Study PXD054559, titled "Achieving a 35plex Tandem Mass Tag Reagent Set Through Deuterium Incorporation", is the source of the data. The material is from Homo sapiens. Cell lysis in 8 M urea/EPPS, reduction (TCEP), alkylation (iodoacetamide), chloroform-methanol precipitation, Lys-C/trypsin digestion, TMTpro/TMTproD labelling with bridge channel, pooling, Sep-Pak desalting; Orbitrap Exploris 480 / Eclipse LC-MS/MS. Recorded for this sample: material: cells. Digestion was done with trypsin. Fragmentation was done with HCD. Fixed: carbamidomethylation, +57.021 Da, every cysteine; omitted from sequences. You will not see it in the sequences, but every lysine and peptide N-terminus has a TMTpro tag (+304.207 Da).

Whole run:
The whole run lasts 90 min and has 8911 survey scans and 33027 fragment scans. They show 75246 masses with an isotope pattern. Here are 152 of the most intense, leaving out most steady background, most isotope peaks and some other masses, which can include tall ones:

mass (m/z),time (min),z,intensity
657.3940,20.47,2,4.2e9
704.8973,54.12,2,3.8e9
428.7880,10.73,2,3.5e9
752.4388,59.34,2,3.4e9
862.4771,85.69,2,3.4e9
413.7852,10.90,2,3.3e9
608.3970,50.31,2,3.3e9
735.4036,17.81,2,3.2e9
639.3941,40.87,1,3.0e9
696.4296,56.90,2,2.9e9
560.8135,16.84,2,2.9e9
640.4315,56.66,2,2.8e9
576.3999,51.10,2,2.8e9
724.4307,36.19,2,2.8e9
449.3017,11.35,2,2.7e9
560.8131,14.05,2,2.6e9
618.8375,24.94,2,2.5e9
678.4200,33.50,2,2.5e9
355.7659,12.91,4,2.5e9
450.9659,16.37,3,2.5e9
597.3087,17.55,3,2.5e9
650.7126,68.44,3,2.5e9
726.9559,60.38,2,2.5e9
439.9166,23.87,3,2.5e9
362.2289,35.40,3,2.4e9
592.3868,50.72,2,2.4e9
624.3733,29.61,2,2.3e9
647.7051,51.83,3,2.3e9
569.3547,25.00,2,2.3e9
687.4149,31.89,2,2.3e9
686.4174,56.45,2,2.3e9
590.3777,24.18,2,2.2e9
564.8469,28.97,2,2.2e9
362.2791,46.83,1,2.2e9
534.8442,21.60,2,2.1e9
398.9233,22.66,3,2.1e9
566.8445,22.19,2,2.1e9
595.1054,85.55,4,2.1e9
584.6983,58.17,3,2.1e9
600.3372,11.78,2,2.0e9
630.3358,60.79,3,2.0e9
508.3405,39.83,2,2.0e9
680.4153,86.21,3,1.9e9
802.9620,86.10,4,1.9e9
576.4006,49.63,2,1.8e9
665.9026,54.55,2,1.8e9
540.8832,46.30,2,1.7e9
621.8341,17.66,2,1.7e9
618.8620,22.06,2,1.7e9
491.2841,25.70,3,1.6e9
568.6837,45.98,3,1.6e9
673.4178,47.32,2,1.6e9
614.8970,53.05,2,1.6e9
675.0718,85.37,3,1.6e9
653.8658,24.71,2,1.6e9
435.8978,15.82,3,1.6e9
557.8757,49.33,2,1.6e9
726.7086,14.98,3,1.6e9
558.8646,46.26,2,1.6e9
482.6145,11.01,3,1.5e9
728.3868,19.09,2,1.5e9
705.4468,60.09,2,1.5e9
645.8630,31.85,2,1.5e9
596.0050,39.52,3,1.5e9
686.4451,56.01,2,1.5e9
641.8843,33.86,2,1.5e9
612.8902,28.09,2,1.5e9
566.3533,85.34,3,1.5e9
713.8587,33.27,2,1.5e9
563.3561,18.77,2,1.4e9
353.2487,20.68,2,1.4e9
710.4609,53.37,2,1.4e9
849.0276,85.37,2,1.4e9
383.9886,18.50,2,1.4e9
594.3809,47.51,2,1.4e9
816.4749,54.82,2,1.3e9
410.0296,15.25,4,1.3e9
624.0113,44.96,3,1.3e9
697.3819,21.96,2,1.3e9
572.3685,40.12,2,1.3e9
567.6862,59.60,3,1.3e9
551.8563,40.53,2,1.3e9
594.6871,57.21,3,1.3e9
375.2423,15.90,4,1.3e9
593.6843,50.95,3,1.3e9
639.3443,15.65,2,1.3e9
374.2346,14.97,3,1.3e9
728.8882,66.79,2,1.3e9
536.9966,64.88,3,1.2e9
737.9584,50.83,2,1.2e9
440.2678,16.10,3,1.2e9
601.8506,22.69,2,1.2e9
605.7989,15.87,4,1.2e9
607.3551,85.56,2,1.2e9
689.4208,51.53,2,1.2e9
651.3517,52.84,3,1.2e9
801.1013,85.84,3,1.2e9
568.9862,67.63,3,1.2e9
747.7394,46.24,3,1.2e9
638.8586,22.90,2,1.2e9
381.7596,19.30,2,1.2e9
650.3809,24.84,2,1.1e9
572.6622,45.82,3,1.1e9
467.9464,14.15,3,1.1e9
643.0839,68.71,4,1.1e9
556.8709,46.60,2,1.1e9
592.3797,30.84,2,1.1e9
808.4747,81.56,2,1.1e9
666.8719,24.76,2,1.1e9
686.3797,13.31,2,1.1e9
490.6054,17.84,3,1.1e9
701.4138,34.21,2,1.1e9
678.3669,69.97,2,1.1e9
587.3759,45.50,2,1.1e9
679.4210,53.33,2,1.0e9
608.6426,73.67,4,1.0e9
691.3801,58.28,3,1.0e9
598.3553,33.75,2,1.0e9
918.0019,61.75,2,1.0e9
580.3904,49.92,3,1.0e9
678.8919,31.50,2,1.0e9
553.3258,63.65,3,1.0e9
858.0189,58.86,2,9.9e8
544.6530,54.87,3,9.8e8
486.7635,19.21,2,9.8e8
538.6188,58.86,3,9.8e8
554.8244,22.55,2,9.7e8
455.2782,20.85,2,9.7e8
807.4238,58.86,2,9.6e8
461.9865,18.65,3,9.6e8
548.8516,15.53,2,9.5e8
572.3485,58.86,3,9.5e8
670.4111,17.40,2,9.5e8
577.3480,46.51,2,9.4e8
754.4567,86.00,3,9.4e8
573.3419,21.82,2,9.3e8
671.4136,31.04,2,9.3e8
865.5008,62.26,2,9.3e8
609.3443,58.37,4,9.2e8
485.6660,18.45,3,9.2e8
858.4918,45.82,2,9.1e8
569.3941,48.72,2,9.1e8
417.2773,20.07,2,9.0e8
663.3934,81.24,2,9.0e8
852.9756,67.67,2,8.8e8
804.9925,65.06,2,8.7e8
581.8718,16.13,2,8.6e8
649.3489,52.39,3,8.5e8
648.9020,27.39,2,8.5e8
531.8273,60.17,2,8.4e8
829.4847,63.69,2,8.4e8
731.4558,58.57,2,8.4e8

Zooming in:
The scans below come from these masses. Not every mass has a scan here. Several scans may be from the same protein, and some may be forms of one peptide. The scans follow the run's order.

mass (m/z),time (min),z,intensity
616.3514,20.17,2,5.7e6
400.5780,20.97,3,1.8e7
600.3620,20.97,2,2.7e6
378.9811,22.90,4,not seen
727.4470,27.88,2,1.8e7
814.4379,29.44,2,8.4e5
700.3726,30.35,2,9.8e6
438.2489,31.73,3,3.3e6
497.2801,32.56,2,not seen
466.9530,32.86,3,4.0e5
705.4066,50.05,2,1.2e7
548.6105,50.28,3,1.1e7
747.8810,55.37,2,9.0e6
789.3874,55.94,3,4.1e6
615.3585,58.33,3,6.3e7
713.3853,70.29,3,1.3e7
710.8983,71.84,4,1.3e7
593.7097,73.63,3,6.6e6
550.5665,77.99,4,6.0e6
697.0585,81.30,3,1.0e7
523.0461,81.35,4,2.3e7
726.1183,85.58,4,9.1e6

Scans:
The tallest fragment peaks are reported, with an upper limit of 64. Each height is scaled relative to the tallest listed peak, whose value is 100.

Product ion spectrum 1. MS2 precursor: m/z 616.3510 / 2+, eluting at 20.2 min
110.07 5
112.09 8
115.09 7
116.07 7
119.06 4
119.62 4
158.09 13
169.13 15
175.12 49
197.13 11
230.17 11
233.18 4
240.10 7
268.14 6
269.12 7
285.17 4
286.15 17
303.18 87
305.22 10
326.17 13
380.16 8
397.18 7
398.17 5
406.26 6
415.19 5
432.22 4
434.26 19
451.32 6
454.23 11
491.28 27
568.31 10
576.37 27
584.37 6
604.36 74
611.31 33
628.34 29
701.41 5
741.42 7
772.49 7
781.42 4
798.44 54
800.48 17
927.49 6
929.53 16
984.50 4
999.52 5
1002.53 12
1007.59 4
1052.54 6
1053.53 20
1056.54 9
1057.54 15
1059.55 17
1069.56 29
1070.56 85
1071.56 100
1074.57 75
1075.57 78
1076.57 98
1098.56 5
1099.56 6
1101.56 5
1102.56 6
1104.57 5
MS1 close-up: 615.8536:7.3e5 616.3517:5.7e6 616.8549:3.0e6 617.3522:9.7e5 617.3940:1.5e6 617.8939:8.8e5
Fragment matches: y1+ 175.12, y2+ 303.18, y3+ 432.22, y5+ 628.34, y6+ 741.42, y7+ 798.44, b1+ 434.26, b2+ 491.28, b3+ 604.36, b4+ 701.41, b5+ 800.48, b6+ 929.53, y1-NH3+ 158.09, y2-H2O+ 285.17, y2-NH3+ 286.15, y3-NH3+ 415.19, y5-NH3+ 611.31, y7-NH3+ 781.42, a1+ 406.26, a3+ 576.37, a5+ 772.49, internal-PVE 326.17, internal-PVEQ 454.23, immonium R-NH3 112.09, whole tag 305.22
Call: EGLPVEQR
Conf.: confident
Other contenders: none
Protein: Alpha-ketoglutarate-dependent dioxygenase FTO (FTO, Q9C0B1)

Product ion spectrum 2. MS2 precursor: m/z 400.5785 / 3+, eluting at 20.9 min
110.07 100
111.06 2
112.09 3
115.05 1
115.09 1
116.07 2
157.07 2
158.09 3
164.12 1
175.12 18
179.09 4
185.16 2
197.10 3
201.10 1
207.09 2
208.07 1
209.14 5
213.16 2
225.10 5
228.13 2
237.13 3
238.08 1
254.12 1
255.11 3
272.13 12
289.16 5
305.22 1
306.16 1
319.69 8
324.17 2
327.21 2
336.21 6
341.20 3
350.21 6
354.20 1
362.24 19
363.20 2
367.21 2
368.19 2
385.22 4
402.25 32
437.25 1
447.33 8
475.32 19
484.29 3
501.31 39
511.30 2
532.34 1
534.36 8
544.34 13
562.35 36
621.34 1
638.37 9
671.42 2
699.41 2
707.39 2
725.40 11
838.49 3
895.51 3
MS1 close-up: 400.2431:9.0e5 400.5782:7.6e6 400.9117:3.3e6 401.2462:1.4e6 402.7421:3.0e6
Fragment matches: y1+ 175.12, y2+ 289.16, y3+ 402.25, y4+ 501.31, y5+ 638.37, y5++ 319.69, y6+ 725.40, y6++ 363.20, y7+ 838.49, b1+ 362.24, b2+ 475.32, b3+ 562.35, b4+ 699.41, b4++ 350.21, y1-NH3+ 158.09, y2-NH3+ 272.13, y3-NH3+ 385.22, y4-NH3+ 484.29, y5-NH3+ 621.34, y6-H2O+ 707.39, y6-H2O++ 354.20, b3-H2O+ 544.34, b4-H2O++ 341.20, a2+ 447.33, a3+ 534.36, a4+ 671.42, internal-VL-CO 185.16, internal-SH-CO 197.10, internal-SH-H2O 207.09, internal-HV-CO 209.14, internal-VL 213.16, internal-SH 225.10, internal-LN 228.13, internal-HV 237.13, internal-SHV-H2O 306.16, internal-SHV 324.17, internal-LSHV 437.25, immonium H 110.07, immonium R-NH3 112.09, whole tag 305.22
Call: GLSHVLNR
Conf.: confident
Other contenders: none
Protein: MMS19 nucleotide excision repair protein homolog (MMS19, Q96T76)

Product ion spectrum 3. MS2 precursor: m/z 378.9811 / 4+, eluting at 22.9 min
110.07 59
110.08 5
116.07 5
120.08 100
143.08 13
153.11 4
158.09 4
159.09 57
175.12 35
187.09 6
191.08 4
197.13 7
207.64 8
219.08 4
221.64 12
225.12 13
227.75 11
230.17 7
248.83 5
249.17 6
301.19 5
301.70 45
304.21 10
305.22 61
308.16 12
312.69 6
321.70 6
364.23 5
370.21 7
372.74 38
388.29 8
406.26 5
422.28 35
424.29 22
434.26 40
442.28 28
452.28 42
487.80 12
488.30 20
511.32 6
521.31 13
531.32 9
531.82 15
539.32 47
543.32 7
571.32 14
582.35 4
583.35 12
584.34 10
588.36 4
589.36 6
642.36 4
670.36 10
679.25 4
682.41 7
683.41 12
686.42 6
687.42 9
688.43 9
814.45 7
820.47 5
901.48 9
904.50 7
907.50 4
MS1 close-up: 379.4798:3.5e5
Fragment matches: y1+ 175.12, y2++ 304.21, y3++ 372.74, y3+++ 248.83, y4++ 422.28, y5++ 487.80, y6++ 531.32, b1+ 452.28, b2+ 539.32, b3+ 670.36, y1-NH3+ 158.09, y3-NH3++ 364.23, b2-H2O+ 521.31, a1+ 424.29, a2+ 511.32, a3+ 642.36, internal-SM-CO 191.08, internal-SM 219.08, immonium H 110.07, immonium F 120.08, whole tag 305.22
Call: FSMVHKR
Conf.: confident
Other contenders: none
Protein: BOS complex subunit NCLN (NCLN, Q969V3)

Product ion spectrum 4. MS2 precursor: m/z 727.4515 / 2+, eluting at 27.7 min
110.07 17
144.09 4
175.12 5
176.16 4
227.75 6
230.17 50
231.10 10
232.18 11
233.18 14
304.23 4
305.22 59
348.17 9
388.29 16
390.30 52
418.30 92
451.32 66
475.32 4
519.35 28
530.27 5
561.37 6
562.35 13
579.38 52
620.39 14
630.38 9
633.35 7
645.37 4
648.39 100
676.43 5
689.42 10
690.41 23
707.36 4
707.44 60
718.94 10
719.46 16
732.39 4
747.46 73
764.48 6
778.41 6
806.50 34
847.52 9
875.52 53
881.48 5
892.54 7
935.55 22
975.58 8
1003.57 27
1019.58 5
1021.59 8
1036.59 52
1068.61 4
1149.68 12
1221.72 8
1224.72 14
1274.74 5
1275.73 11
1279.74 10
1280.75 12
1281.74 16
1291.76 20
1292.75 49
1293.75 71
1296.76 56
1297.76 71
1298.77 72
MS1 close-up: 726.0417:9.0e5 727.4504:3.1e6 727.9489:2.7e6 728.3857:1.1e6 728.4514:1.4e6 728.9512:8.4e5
Fragment matches: y1+ 451.32, y2+ 579.38, y3+ 707.44, y4+ 806.50, y5+ 935.55, y6+ 1036.59, b1+ 418.30, b2+ 519.35, b3+ 648.39, b4+ 747.46, b5+ 875.52, b6+ 1003.57, y2-H2O+ 561.37, y2-NH3+ 562.35, y3-H2O+ 689.42, y3-NH3+ 690.41, b3-H2O+ 630.38, a1+ 390.30, a3+ 620.39, a4+ 719.46, a5+ 847.52, a6+ 975.58, p-NH3++ 718.94, internal-TE 231.10, whole tag 305.22
Call: ITEVQQK
Conf.: fairly confident
Other contenders: none
Protein: Exosome complex component RRP4 (EXOSC2, Q13868)

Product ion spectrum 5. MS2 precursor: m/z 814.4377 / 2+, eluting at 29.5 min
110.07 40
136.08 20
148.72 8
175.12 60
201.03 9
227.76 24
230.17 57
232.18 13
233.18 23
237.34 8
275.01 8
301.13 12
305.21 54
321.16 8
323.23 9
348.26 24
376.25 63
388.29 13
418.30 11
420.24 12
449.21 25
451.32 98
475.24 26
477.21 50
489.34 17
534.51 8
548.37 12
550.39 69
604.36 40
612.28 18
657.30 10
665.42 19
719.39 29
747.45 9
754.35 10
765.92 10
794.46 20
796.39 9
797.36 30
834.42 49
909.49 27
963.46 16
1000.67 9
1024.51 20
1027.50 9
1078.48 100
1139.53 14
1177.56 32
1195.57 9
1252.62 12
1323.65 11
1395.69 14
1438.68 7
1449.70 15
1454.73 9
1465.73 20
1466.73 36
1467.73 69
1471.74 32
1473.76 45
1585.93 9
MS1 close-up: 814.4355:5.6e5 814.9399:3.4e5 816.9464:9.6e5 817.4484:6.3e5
Fragment matches: y1+ 451.32, y2+ 550.39, y3+ 665.42, y4+ 794.46, y5+ 909.49, y6+ 1024.51, y7+ 1139.53, y8+ 1252.62, b1+ 376.25, b2+ 489.34, b3+ 604.36, b4+ 719.39, b5+ 834.42, b6+ 963.46, b7+ 1078.48, b8+ 1177.56, a1+ 348.26, whole tag 305.21
Call: ALDDDEDVK
Conf.: confident
Other contenders: none
Protein: DNA excision repair protein ERCC-5 (ERCC5, P28715)

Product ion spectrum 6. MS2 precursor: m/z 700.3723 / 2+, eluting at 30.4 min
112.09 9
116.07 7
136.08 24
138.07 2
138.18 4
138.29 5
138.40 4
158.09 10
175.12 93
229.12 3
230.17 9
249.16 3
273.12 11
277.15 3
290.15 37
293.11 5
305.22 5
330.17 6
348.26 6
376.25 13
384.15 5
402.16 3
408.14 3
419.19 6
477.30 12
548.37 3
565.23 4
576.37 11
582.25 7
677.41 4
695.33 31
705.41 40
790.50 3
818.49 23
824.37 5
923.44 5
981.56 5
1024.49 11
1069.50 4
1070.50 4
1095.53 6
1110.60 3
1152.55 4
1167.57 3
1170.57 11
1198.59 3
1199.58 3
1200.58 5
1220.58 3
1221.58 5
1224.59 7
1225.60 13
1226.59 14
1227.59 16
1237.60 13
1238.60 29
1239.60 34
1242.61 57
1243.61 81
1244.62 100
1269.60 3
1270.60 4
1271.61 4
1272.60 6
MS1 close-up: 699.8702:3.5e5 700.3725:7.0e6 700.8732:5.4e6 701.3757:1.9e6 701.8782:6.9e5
Fragment matches: y1+ 175.12, y2+ 290.15, y3+ 419.19, y4+ 582.25, y5+ 695.33, y6+ 824.37, y7+ 923.44, y8+ 1024.49, b1+ 376.25, b2+ 477.30, b3+ 576.37, b4+ 705.41, b5+ 818.49, b6+ 981.56, b7+ 1110.60, y1-NH3+ 158.09, y2-NH3+ 273.12, y3-NH3+ 402.16, y4-NH3+ 565.23, a1+ 348.26, a3+ 548.37, a4+ 677.41, a5+ 790.50, internal-VE 229.12, internal-LY-CO 249.16, internal-LY 277.15, internal-YE 293.11, internal-TVE 330.17, internal-YED 408.14, immonium R-NH3 112.09, immonium Y 136.08, whole tag 305.22
Call: ATVELYEDR
Conf.: confident
Other contenders: none
Protein: [Pyruvate dehydrogenase (acetyl-transferring)] kinase isozyme 3, mitochondrial (PDK3, Q15120)

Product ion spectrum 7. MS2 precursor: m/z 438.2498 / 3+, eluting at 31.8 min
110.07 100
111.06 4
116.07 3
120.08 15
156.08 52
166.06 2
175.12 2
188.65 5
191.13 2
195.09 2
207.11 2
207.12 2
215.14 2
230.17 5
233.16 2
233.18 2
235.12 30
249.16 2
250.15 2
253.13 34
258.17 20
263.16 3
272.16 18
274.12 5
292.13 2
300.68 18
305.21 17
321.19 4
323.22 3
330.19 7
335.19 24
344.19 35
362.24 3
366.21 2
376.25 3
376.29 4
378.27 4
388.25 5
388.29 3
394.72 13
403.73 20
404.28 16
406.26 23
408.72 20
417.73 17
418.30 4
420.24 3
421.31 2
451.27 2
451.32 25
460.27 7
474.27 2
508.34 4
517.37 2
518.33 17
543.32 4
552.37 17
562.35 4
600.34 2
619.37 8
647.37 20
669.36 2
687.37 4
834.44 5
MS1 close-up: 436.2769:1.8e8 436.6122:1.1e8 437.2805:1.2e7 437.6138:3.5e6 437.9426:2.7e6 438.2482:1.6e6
Fragment matches: y1+ 156.08, y2+ 253.13, y3+ 366.21, b1+ 406.26, b2+ 543.32, b2++ 272.16, b3+ 600.34, b3++ 300.68, b4+ 687.37, b4++ 344.19, b5+ 834.44, b5++ 417.73, b6++ 474.27, y2-H2O+ 235.12, b2-H2O++ 263.16, b4-H2O+ 669.36, b4-H2O++ 335.19, b5-H2O++ 408.72, a1+ 378.27, internal-HG 195.09, internal-GSF-H2O 274.12, internal-GSF 292.13, immonium H 110.07, immonium F 120.08, whole tag 305.21
Call: THGSFILPH
Conf.: confident
Other contenders: none
Protein: Cytosolic iron-sulfur assembly component 3 (CIAO3, Q9H6Q4)

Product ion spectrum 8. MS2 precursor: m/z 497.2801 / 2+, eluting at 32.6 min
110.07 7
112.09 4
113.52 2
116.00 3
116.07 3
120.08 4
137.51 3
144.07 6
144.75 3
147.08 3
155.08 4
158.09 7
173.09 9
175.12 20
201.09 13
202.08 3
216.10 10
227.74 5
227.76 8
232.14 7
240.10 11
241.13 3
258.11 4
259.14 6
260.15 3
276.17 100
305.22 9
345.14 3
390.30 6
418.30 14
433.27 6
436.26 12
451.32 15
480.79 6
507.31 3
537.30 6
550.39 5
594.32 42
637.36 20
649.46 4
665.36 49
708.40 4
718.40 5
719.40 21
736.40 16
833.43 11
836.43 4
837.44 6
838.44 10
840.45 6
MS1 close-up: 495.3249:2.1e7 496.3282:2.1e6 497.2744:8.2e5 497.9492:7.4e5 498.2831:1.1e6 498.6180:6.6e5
Fragment matches: nothing assigned
Call: unknown

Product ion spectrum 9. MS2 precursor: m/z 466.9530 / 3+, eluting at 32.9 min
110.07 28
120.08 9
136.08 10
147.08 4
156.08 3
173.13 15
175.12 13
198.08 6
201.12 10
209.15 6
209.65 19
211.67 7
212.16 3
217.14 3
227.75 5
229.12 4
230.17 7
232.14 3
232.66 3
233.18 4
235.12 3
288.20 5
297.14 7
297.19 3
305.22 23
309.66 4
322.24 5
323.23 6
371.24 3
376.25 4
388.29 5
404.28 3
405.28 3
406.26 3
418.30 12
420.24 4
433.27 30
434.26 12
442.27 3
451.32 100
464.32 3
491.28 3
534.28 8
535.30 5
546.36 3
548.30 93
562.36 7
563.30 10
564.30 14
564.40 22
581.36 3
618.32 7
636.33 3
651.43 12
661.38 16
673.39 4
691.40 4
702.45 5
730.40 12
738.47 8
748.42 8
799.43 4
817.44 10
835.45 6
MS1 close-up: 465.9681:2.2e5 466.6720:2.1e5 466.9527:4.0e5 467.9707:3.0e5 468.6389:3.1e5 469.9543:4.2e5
Fragment matches: y1+ 451.32, y2+ 564.40, y3+ 651.43, y4+ 738.47, b1+ 433.27, b2+ 548.30, b3+ 661.38, b4+ 748.42, b5+ 835.45, b4-H2O+ 730.40, b5-H2O+ 817.44, a1+ 405.28, internal-LS-CO 173.13, internal-LS 201.12, internal-DL 229.12, whole tag 305.22
Call: QDLSSIK
Conf.: confident
Other contenders: none
Protein: DNA excision repair protein ERCC-6-like (ERCC6L, Q2NKX8)

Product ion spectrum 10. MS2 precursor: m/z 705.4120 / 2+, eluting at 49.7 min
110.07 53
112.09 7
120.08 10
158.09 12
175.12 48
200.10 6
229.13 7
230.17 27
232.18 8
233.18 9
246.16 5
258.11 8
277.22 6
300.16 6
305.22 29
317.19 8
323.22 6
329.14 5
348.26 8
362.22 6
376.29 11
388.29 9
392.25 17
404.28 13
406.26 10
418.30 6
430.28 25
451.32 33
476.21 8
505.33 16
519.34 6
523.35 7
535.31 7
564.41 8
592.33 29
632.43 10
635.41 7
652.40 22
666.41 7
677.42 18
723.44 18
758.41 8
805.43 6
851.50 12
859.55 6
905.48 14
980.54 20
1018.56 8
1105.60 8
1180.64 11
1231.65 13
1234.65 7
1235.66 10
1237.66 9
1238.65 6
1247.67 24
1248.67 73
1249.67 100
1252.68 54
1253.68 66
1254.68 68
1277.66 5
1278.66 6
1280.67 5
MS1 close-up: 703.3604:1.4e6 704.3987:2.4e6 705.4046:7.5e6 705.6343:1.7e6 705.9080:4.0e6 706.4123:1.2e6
Fragment matches: y1+ 175.12, y2+ 246.16, y3+ 317.19, y4+ 430.28, y7+ 758.41, y8+ 905.48, y9+ 1018.56, b1+ 392.25, b2+ 505.33, b3+ 652.40, b4+ 723.44, b5+ 851.50, b6+ 980.54, y1-NH3+ 158.09, y2-NH3+ 229.13, y3-NH3+ 300.16, internal-AQE 329.14, internal-FAQE 476.21, immonium R-NH3 112.09, immonium F 120.08, whole tag 305.22
Call: SIFAQEIAAR
Conf.: fairly confident
Other contenders: none
Protein: RNA polymerase II-associated protein 1 (RPAP1, Q9BWH6)

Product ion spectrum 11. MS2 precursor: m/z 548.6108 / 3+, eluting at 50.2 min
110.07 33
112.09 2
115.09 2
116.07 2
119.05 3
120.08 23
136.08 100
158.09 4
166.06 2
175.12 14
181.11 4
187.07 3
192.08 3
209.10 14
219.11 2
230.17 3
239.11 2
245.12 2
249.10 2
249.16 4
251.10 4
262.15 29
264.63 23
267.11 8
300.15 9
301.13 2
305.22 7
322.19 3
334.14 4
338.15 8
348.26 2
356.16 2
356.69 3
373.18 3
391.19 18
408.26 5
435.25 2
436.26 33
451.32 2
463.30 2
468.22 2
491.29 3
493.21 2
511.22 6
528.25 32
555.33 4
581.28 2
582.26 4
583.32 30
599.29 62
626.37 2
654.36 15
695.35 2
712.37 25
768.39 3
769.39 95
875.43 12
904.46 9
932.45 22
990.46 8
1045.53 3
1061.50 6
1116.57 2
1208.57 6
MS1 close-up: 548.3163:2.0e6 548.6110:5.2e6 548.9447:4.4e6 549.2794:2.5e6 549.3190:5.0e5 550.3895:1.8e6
Fragment matches: y1+ 175.12, y2+ 262.15, y3+ 391.19, y4+ 528.25, y4++ 264.63, y5+ 599.29, y5++ 300.15, y6+ 712.37, y6++ 356.69, y7+ 875.43, y8+ 990.46, y9+ 1061.50, y10+ 1208.57, b1+ 436.26, b2+ 583.32, b3+ 654.36, b4+ 769.39, b5+ 932.45, b6+ 1045.53, b7+ 1116.57, y1-NH3+ 158.09, y2-NH3+ 245.12, y3-H2O+ 373.18, y4-NH3+ 511.22, y5-H2O+ 581.28, y5-NH3+ 582.26, y6-NH3+ 695.35, a1+ 408.26, a2+ 555.33, a3+ 626.37, a5+ 904.46, internal-AH-CO 181.11, internal-AD 187.07, internal-AH 209.10, internal-FA 219.11, internal-HE-CO 239.11, internal-HE-H2O 249.10, internal-HE 267.11, internal-LAH 322.19, internal-FAD 334.14, internal-AHE 338.15, immonium H 110.07, immonium R-NH3 112.09, immonium F 120.08, immonium Y 136.08, whole tag 305.22
Call: MFADYLAHESR
Conf.: confident
Other contenders: none
Protein: Coatomer subunit epsilon (COPE, O14579)

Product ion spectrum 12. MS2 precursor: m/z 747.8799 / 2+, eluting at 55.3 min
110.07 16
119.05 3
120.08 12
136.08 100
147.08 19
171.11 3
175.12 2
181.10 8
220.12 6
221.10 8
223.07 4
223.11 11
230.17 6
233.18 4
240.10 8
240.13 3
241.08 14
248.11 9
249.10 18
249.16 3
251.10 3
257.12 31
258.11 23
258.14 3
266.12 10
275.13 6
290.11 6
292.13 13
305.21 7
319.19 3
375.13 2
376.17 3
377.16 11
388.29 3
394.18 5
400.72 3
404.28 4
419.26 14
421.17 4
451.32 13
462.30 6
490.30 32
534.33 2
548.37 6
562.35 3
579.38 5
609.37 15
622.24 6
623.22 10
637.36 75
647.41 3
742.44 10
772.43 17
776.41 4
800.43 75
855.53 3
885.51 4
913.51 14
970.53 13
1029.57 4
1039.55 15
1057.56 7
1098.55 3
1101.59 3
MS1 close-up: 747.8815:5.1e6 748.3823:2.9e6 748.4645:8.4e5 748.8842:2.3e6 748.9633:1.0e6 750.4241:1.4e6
Fragment matches: y1+ 147.08, y2+ 275.13, b1+ 419.26, b2+ 490.30, b3+ 637.36, b4+ 800.43, b5+ 913.51, b6+ 970.53, b7+ 1057.56, y2-H2O+ 257.12, y2-NH3+ 258.11, y3-NH3+ 421.17, b7-H2O+ 1039.55, a2+ 462.30, a3+ 609.37, a4+ 772.43, a5+ 885.51, a7+ 1029.57, internal-IG 171.11, internal-SY-CO 223.11, internal-SY 251.10, internal-YQ 292.13, immonium F 120.08, immonium Y 136.08, whole tag 305.21
Call: NAFYIGSYQQ
Conf.: confident
Other contenders: none
Protein: Coatomer subunit epsilon (COPE, O14579)

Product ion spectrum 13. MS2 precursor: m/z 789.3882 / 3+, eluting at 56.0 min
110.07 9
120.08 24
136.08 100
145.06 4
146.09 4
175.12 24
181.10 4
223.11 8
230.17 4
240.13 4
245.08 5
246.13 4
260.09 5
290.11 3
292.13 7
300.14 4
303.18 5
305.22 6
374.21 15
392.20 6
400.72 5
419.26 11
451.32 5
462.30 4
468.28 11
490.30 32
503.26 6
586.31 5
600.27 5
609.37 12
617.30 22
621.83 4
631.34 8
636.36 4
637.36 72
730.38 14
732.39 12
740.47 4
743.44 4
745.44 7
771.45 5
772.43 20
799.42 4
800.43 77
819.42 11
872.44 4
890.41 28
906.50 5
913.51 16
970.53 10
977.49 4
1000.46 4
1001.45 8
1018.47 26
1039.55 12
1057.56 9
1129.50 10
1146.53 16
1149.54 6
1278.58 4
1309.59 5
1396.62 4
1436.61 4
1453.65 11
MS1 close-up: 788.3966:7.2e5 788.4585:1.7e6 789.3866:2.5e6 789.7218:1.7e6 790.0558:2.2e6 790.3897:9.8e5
Relative to scan 12, this peptide measures about 871.40 Da heavier. Recurring here: that scan's b1+, b2+, b3+, b4+, b5+, b6+ and b7+. Moved by the same mass: scan 12's y1+ to 1018.47 (y8+ here), y2+ to 1146.53 (y9+ here).
Fragment matches: y1+ 175.12, y2+ 303.18, y3+ 374.21, y4+ 503.26, y5+ 617.30, y6+ 730.38, y7+ 890.41, y8+ 1018.47, y9+ 1146.53, y10+ 1309.59, y11+ 1396.62, y12+ 1453.65, b1+ 419.26, b2+ 490.30, b3+ 637.36, b4+ 800.43, b5+ 913.51, b6+ 970.53, b7+ 1057.56, y5-NH3+ 600.27, y8-H2O+ 1000.46, y8-NH3+ 1001.45, y9-NH3+ 1129.50, y12-NH3+ 1436.61, b7-H2O+ 1039.55, a2+ 462.30, a3+ 609.37, a4+ 772.43, internal-GS 145.06, internal-YQ 292.13, immonium F 120.08, immonium Y 136.08, whole tag 305.22
Call: NAFYIGSYQQCINEAQR
Conf.: confident
Other contenders: none
Protein: Coatomer subunit epsilon (COPE, O14579)

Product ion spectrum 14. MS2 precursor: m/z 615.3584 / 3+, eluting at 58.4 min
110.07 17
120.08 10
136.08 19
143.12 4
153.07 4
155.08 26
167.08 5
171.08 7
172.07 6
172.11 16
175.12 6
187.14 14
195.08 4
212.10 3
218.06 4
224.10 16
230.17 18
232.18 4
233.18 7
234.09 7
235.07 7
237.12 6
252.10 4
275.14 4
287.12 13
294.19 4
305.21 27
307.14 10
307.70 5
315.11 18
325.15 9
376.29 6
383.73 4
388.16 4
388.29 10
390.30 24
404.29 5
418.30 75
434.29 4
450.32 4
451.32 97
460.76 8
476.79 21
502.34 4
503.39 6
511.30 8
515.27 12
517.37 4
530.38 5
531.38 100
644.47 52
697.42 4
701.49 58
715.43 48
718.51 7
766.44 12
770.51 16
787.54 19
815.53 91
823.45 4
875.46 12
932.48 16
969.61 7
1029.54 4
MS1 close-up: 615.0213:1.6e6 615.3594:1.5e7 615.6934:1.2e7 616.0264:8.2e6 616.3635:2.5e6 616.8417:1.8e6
Fragment matches: y1+ 451.32, y2++ 307.70, y3+ 715.43, y4+ 875.46, y5+ 932.48, y6+ 1029.54, y6++ 515.27, b1+ 418.30, b2+ 531.38, b3+ 644.47, b4+ 701.49, b5+ 815.53, b7+ 969.61, y3-H2O+ 697.42, a1+ 390.30, a2+ 503.39, a5+ 787.54, internal-PG 155.08, internal-GN 172.07, internal-NP 212.10, internal-GC 218.06, internal-PGC 315.11, immonium Y 136.08, whole tag 305.21
Call: ILIGNPGCTYK
Conf.: confident
Other contenders: none
Protein: Alpha-ketoglutarate-dependent dioxygenase FTO (FTO, Q9C0B1)

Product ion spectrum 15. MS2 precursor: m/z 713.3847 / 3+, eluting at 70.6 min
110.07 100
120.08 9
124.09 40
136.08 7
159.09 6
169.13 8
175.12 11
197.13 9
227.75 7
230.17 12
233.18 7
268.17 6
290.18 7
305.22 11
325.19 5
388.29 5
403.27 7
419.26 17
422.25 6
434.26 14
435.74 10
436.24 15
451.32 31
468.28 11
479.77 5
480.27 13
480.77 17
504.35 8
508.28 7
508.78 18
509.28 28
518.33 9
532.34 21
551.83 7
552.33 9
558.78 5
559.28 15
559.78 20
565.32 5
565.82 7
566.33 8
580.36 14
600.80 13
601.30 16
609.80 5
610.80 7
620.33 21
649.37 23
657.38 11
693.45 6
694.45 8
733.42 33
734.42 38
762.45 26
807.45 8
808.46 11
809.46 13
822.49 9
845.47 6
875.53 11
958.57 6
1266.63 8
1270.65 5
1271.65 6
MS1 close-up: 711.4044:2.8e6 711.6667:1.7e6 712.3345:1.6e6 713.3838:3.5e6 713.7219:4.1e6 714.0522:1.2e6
Fragment matches: y1+ 451.32, y2+ 580.36, y3+ 693.45, y4+ 822.49, b1+ 434.26, b2+ 620.33, b3+ 733.42, b4++ 435.74, b6++ 558.78, immonium H 110.07, immonium W 159.09, whole tag 305.22
Call: EWLHMDTVELEK
Conf.: confident
Other contenders: none
Protein: RNA polymerase II-associated protein 1 (RPAP1, Q9BWH6)

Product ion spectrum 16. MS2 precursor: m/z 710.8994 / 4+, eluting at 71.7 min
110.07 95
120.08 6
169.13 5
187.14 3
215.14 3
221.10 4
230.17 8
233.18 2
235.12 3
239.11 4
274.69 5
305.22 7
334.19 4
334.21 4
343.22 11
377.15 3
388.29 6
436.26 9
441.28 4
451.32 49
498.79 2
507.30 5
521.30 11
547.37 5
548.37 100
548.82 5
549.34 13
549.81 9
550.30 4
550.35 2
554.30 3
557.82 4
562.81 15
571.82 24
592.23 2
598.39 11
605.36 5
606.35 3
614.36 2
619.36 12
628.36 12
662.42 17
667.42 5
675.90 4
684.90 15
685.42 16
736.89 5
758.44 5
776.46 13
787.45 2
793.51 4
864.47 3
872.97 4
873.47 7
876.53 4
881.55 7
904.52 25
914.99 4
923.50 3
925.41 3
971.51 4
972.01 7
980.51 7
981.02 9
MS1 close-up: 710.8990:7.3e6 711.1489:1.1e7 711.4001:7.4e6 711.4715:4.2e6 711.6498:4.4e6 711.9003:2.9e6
Fragment matches: y1+ 451.32, y2+ 548.37, y2++ 274.69, y3+ 685.42, y3++ 343.22, y5+ 881.55, y5++ 441.28, y7++ 548.82, y11++ 736.89, b1+ 436.26, b2+ 549.34, b3+ 662.42, b4+ 776.46, b5+ 904.52, b6++ 521.30, b7++ 571.82, b8++ 628.36, b9++ 684.90, b10++ 758.44, b13++ 872.97, b14++ 923.50, b15++ 980.51, y3-H2O+ 667.42, b7-H2O++ 562.81, b8-H2O++ 619.36, b9-H2O++ 675.90, b13-NH3++ 864.47, b14-NH3++ 914.99, b15-H2O++ 971.51, b15-NH3++ 972.01, a5+ 876.53, internal-TL-CO 187.14, internal-TL 215.14, internal-HT-H2O 221.10, internal-HP 235.12, internal-HT 239.11, internal-PVH 334.19, internal-FGGD 377.15, immonium H 110.07, immonium F 120.08, whole tag 305.22, b13++ isotope 873.47, b15++ isotope 981.02
Call: MLINQHTLLFGGDTNPVHPK
Conf.: confident
Other contenders: none
Protein: [Pyruvate dehydrogenase (acetyl-transferring)] kinase isozyme 3, mitochondrial (PDK3, Q15120)

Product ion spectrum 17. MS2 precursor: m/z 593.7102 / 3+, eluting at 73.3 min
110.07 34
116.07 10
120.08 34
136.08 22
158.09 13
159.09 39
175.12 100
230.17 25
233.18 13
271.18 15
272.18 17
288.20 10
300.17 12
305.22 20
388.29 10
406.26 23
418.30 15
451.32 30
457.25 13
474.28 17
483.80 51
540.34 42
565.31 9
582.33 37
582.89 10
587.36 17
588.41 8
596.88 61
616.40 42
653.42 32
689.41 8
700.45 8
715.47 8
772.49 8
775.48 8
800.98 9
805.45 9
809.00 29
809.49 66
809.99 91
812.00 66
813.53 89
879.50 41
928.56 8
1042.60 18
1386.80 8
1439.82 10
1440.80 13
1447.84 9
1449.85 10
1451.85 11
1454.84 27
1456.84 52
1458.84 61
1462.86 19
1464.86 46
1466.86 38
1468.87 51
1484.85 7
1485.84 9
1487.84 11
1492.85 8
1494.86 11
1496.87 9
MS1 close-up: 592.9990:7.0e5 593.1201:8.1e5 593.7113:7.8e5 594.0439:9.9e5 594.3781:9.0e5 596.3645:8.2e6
Fragment matches: y1+ 175.12, y2+ 288.20, y3+ 474.28, y4+ 587.36, y5+ 700.45, y6+ 813.53, y7+ 928.56, y8+ 1042.60, b3++ 483.80, b4++ 540.34, b5++ 596.88, b6++ 653.42, y1-NH3+ 158.09, y2-NH3+ 271.18, y3-NH3+ 457.25, immonium W 159.09, whole tag 305.22
Call: KNDLIIWIR
Conf.: confident
Other contenders: none
Protein: DNA excision repair protein ERCC-6-like (ERCC6L, Q2NKX8)

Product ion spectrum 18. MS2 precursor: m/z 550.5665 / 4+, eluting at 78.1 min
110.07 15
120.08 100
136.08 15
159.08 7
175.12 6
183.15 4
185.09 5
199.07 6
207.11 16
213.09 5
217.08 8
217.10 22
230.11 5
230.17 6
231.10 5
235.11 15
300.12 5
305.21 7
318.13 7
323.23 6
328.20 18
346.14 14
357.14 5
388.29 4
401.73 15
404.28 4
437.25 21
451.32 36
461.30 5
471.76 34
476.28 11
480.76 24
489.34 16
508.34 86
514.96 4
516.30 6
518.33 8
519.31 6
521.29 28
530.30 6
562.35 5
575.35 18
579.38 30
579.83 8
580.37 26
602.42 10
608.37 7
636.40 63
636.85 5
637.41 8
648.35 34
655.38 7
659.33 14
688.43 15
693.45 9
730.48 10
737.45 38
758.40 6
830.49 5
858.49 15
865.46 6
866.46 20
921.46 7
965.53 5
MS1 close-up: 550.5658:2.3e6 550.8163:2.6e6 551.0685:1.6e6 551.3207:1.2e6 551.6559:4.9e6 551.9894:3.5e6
Fragment matches: y1+ 451.32, y2+ 580.37, y3+ 693.45, b2+ 518.33, b3+ 655.38, b3++ 328.20, b4++ 401.73, b5++ 437.25, b6++ 480.76, b7++ 530.30, b8++ 579.83, b9++ 636.85, y2-H2O+ 562.35, b6-H2O++ 471.76, b13-NH3++ 866.46, immonium H 110.07, immonium F 120.08, whole tag 305.21
Call: NVHFASVVNSFIEK
Conf.: confident
Other contenders: none
Protein: Nucleotide triphosphate diphosphatase NUDT15 (NUDT15, Q9NV35)

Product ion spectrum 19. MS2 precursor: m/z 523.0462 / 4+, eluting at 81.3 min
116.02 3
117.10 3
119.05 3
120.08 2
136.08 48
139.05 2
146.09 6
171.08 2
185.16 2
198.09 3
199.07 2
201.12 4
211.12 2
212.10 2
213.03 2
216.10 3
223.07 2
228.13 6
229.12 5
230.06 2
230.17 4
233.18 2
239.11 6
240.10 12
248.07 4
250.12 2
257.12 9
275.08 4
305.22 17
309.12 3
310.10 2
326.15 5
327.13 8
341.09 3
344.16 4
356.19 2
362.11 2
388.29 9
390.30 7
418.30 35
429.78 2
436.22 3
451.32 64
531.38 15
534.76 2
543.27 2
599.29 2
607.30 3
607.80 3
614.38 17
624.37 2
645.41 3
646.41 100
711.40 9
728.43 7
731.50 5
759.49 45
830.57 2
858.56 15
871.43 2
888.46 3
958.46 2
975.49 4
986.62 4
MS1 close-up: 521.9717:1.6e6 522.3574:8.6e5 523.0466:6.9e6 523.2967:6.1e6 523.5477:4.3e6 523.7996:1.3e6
Fragment matches: y1+ 451.32, y2+ 614.38, y3+ 728.43, y4+ 888.46, y5+ 975.49, b1+ 418.30, b2+ 531.38, b3+ 646.41, b4+ 759.49, b5+ 858.56, b6+ 986.62, y3-NH3+ 711.40, y4-NH3+ 871.43, y4-NH3++ 436.22, y5-NH3+ 958.46, y6-H2O++ 543.27, y7-H2O++ 607.30, a1+ 390.30, a4+ 731.50, a5+ 830.57, internal-QS-H2O 198.09, internal-LD-CO 201.12, internal-QS 216.10, internal-VQ 228.13, internal-LD 229.12, internal-SC-H2O 230.06, internal-SC 248.07, internal-QQ 257.12, internal-CN 275.08, internal-QQS-H2O 326.15, internal-QQS 344.16, internal-VQQ 356.19, internal-SCN 362.11, immonium Y 136.08, whole tag 305.22, y7-H2O++ isotope 607.80
Call: LLDLVQQSCNYK
Conf.: confident
Other contenders: none
Protein: NHP2-like protein 1 (SNU13, P55769)

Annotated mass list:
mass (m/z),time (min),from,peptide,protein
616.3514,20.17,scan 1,EGLPVEQR,FTO
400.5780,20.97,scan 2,GLSHVLNR,MMS19
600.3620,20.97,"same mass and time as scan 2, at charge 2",GLSHVLNR,MMS19
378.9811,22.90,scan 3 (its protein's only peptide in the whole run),FSMVHKR,NCLN (rests on one peptide)
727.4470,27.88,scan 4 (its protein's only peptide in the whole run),ITEVQQK,EXOSC2 (rests on one peptide)
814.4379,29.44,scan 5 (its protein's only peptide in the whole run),ALDDDEDVK,ERCC5 (rests on one peptide)
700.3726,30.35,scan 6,ATVELYEDR,PDK3
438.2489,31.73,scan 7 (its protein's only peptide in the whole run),THGSFILPH,CIAO3 (rests on one peptide)
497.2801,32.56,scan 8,unknown,-
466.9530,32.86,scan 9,QDLSSIK,ERCC6L
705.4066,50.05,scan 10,SIFAQEIAAR,RPAP1
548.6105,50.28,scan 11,MFADYLAHESR,COPE
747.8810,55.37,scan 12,NAFYIGSYQQ,COPE
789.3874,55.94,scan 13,NAFYIGSYQQCINEAQR,COPE
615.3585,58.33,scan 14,ILIGNPGCTYK,FTO
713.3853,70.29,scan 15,EWLHMDTVELEK,RPAP1
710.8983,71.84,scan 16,MLINQHTLLFGGDTNPVHPK,PDK3
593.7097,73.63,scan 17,KNDLIIWIR,ERCC6L
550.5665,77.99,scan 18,NVHFASVVNSFIEK,NUDT15
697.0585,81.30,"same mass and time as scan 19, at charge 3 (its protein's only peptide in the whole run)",LLDLVQQSCNYK,SNU13 (rests on one peptide)
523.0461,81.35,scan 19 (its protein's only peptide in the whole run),LLDLVQQSCNYK,SNU13 (rests on one peptide)
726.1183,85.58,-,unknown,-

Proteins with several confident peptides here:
- Scans 1 and 14: 2 peptides of Alpha-ketoglutarate-dependent dioxygenase FTO (FTO, Q9C0B1). These scans cover residues 97-107 and 424-431 of its 505 residues.
- Scans 6 and 16: 2 peptides of [Pyruvate dehydrogenase (acetyl-transferring)] kinase isozyme 3, mitochondrial (PDK3, Q15120). These scans cover residues 163-182 and 255-263 of its 406 residues.
- Scans 9 and 17: 2 peptides of DNA excision repair protein ERCC-6-like (ERCC6L, Q2NKX8). These scans cover residues 364-372 and 787-793 of its 1250 residues.
- Scans 10 and 15: 2 peptides of RNA polymerase II-associated protein 1 (RPAP1, Q9BWH6). These scans cover residues 150-159 and 325-336 of its 1393 residues.
- Scans 11, 12 and 13: 3 peptides of Coatomer subunit epsilon (COPE, O14579). These scans cover residues 24-40 and 86-96 of its 308 residues.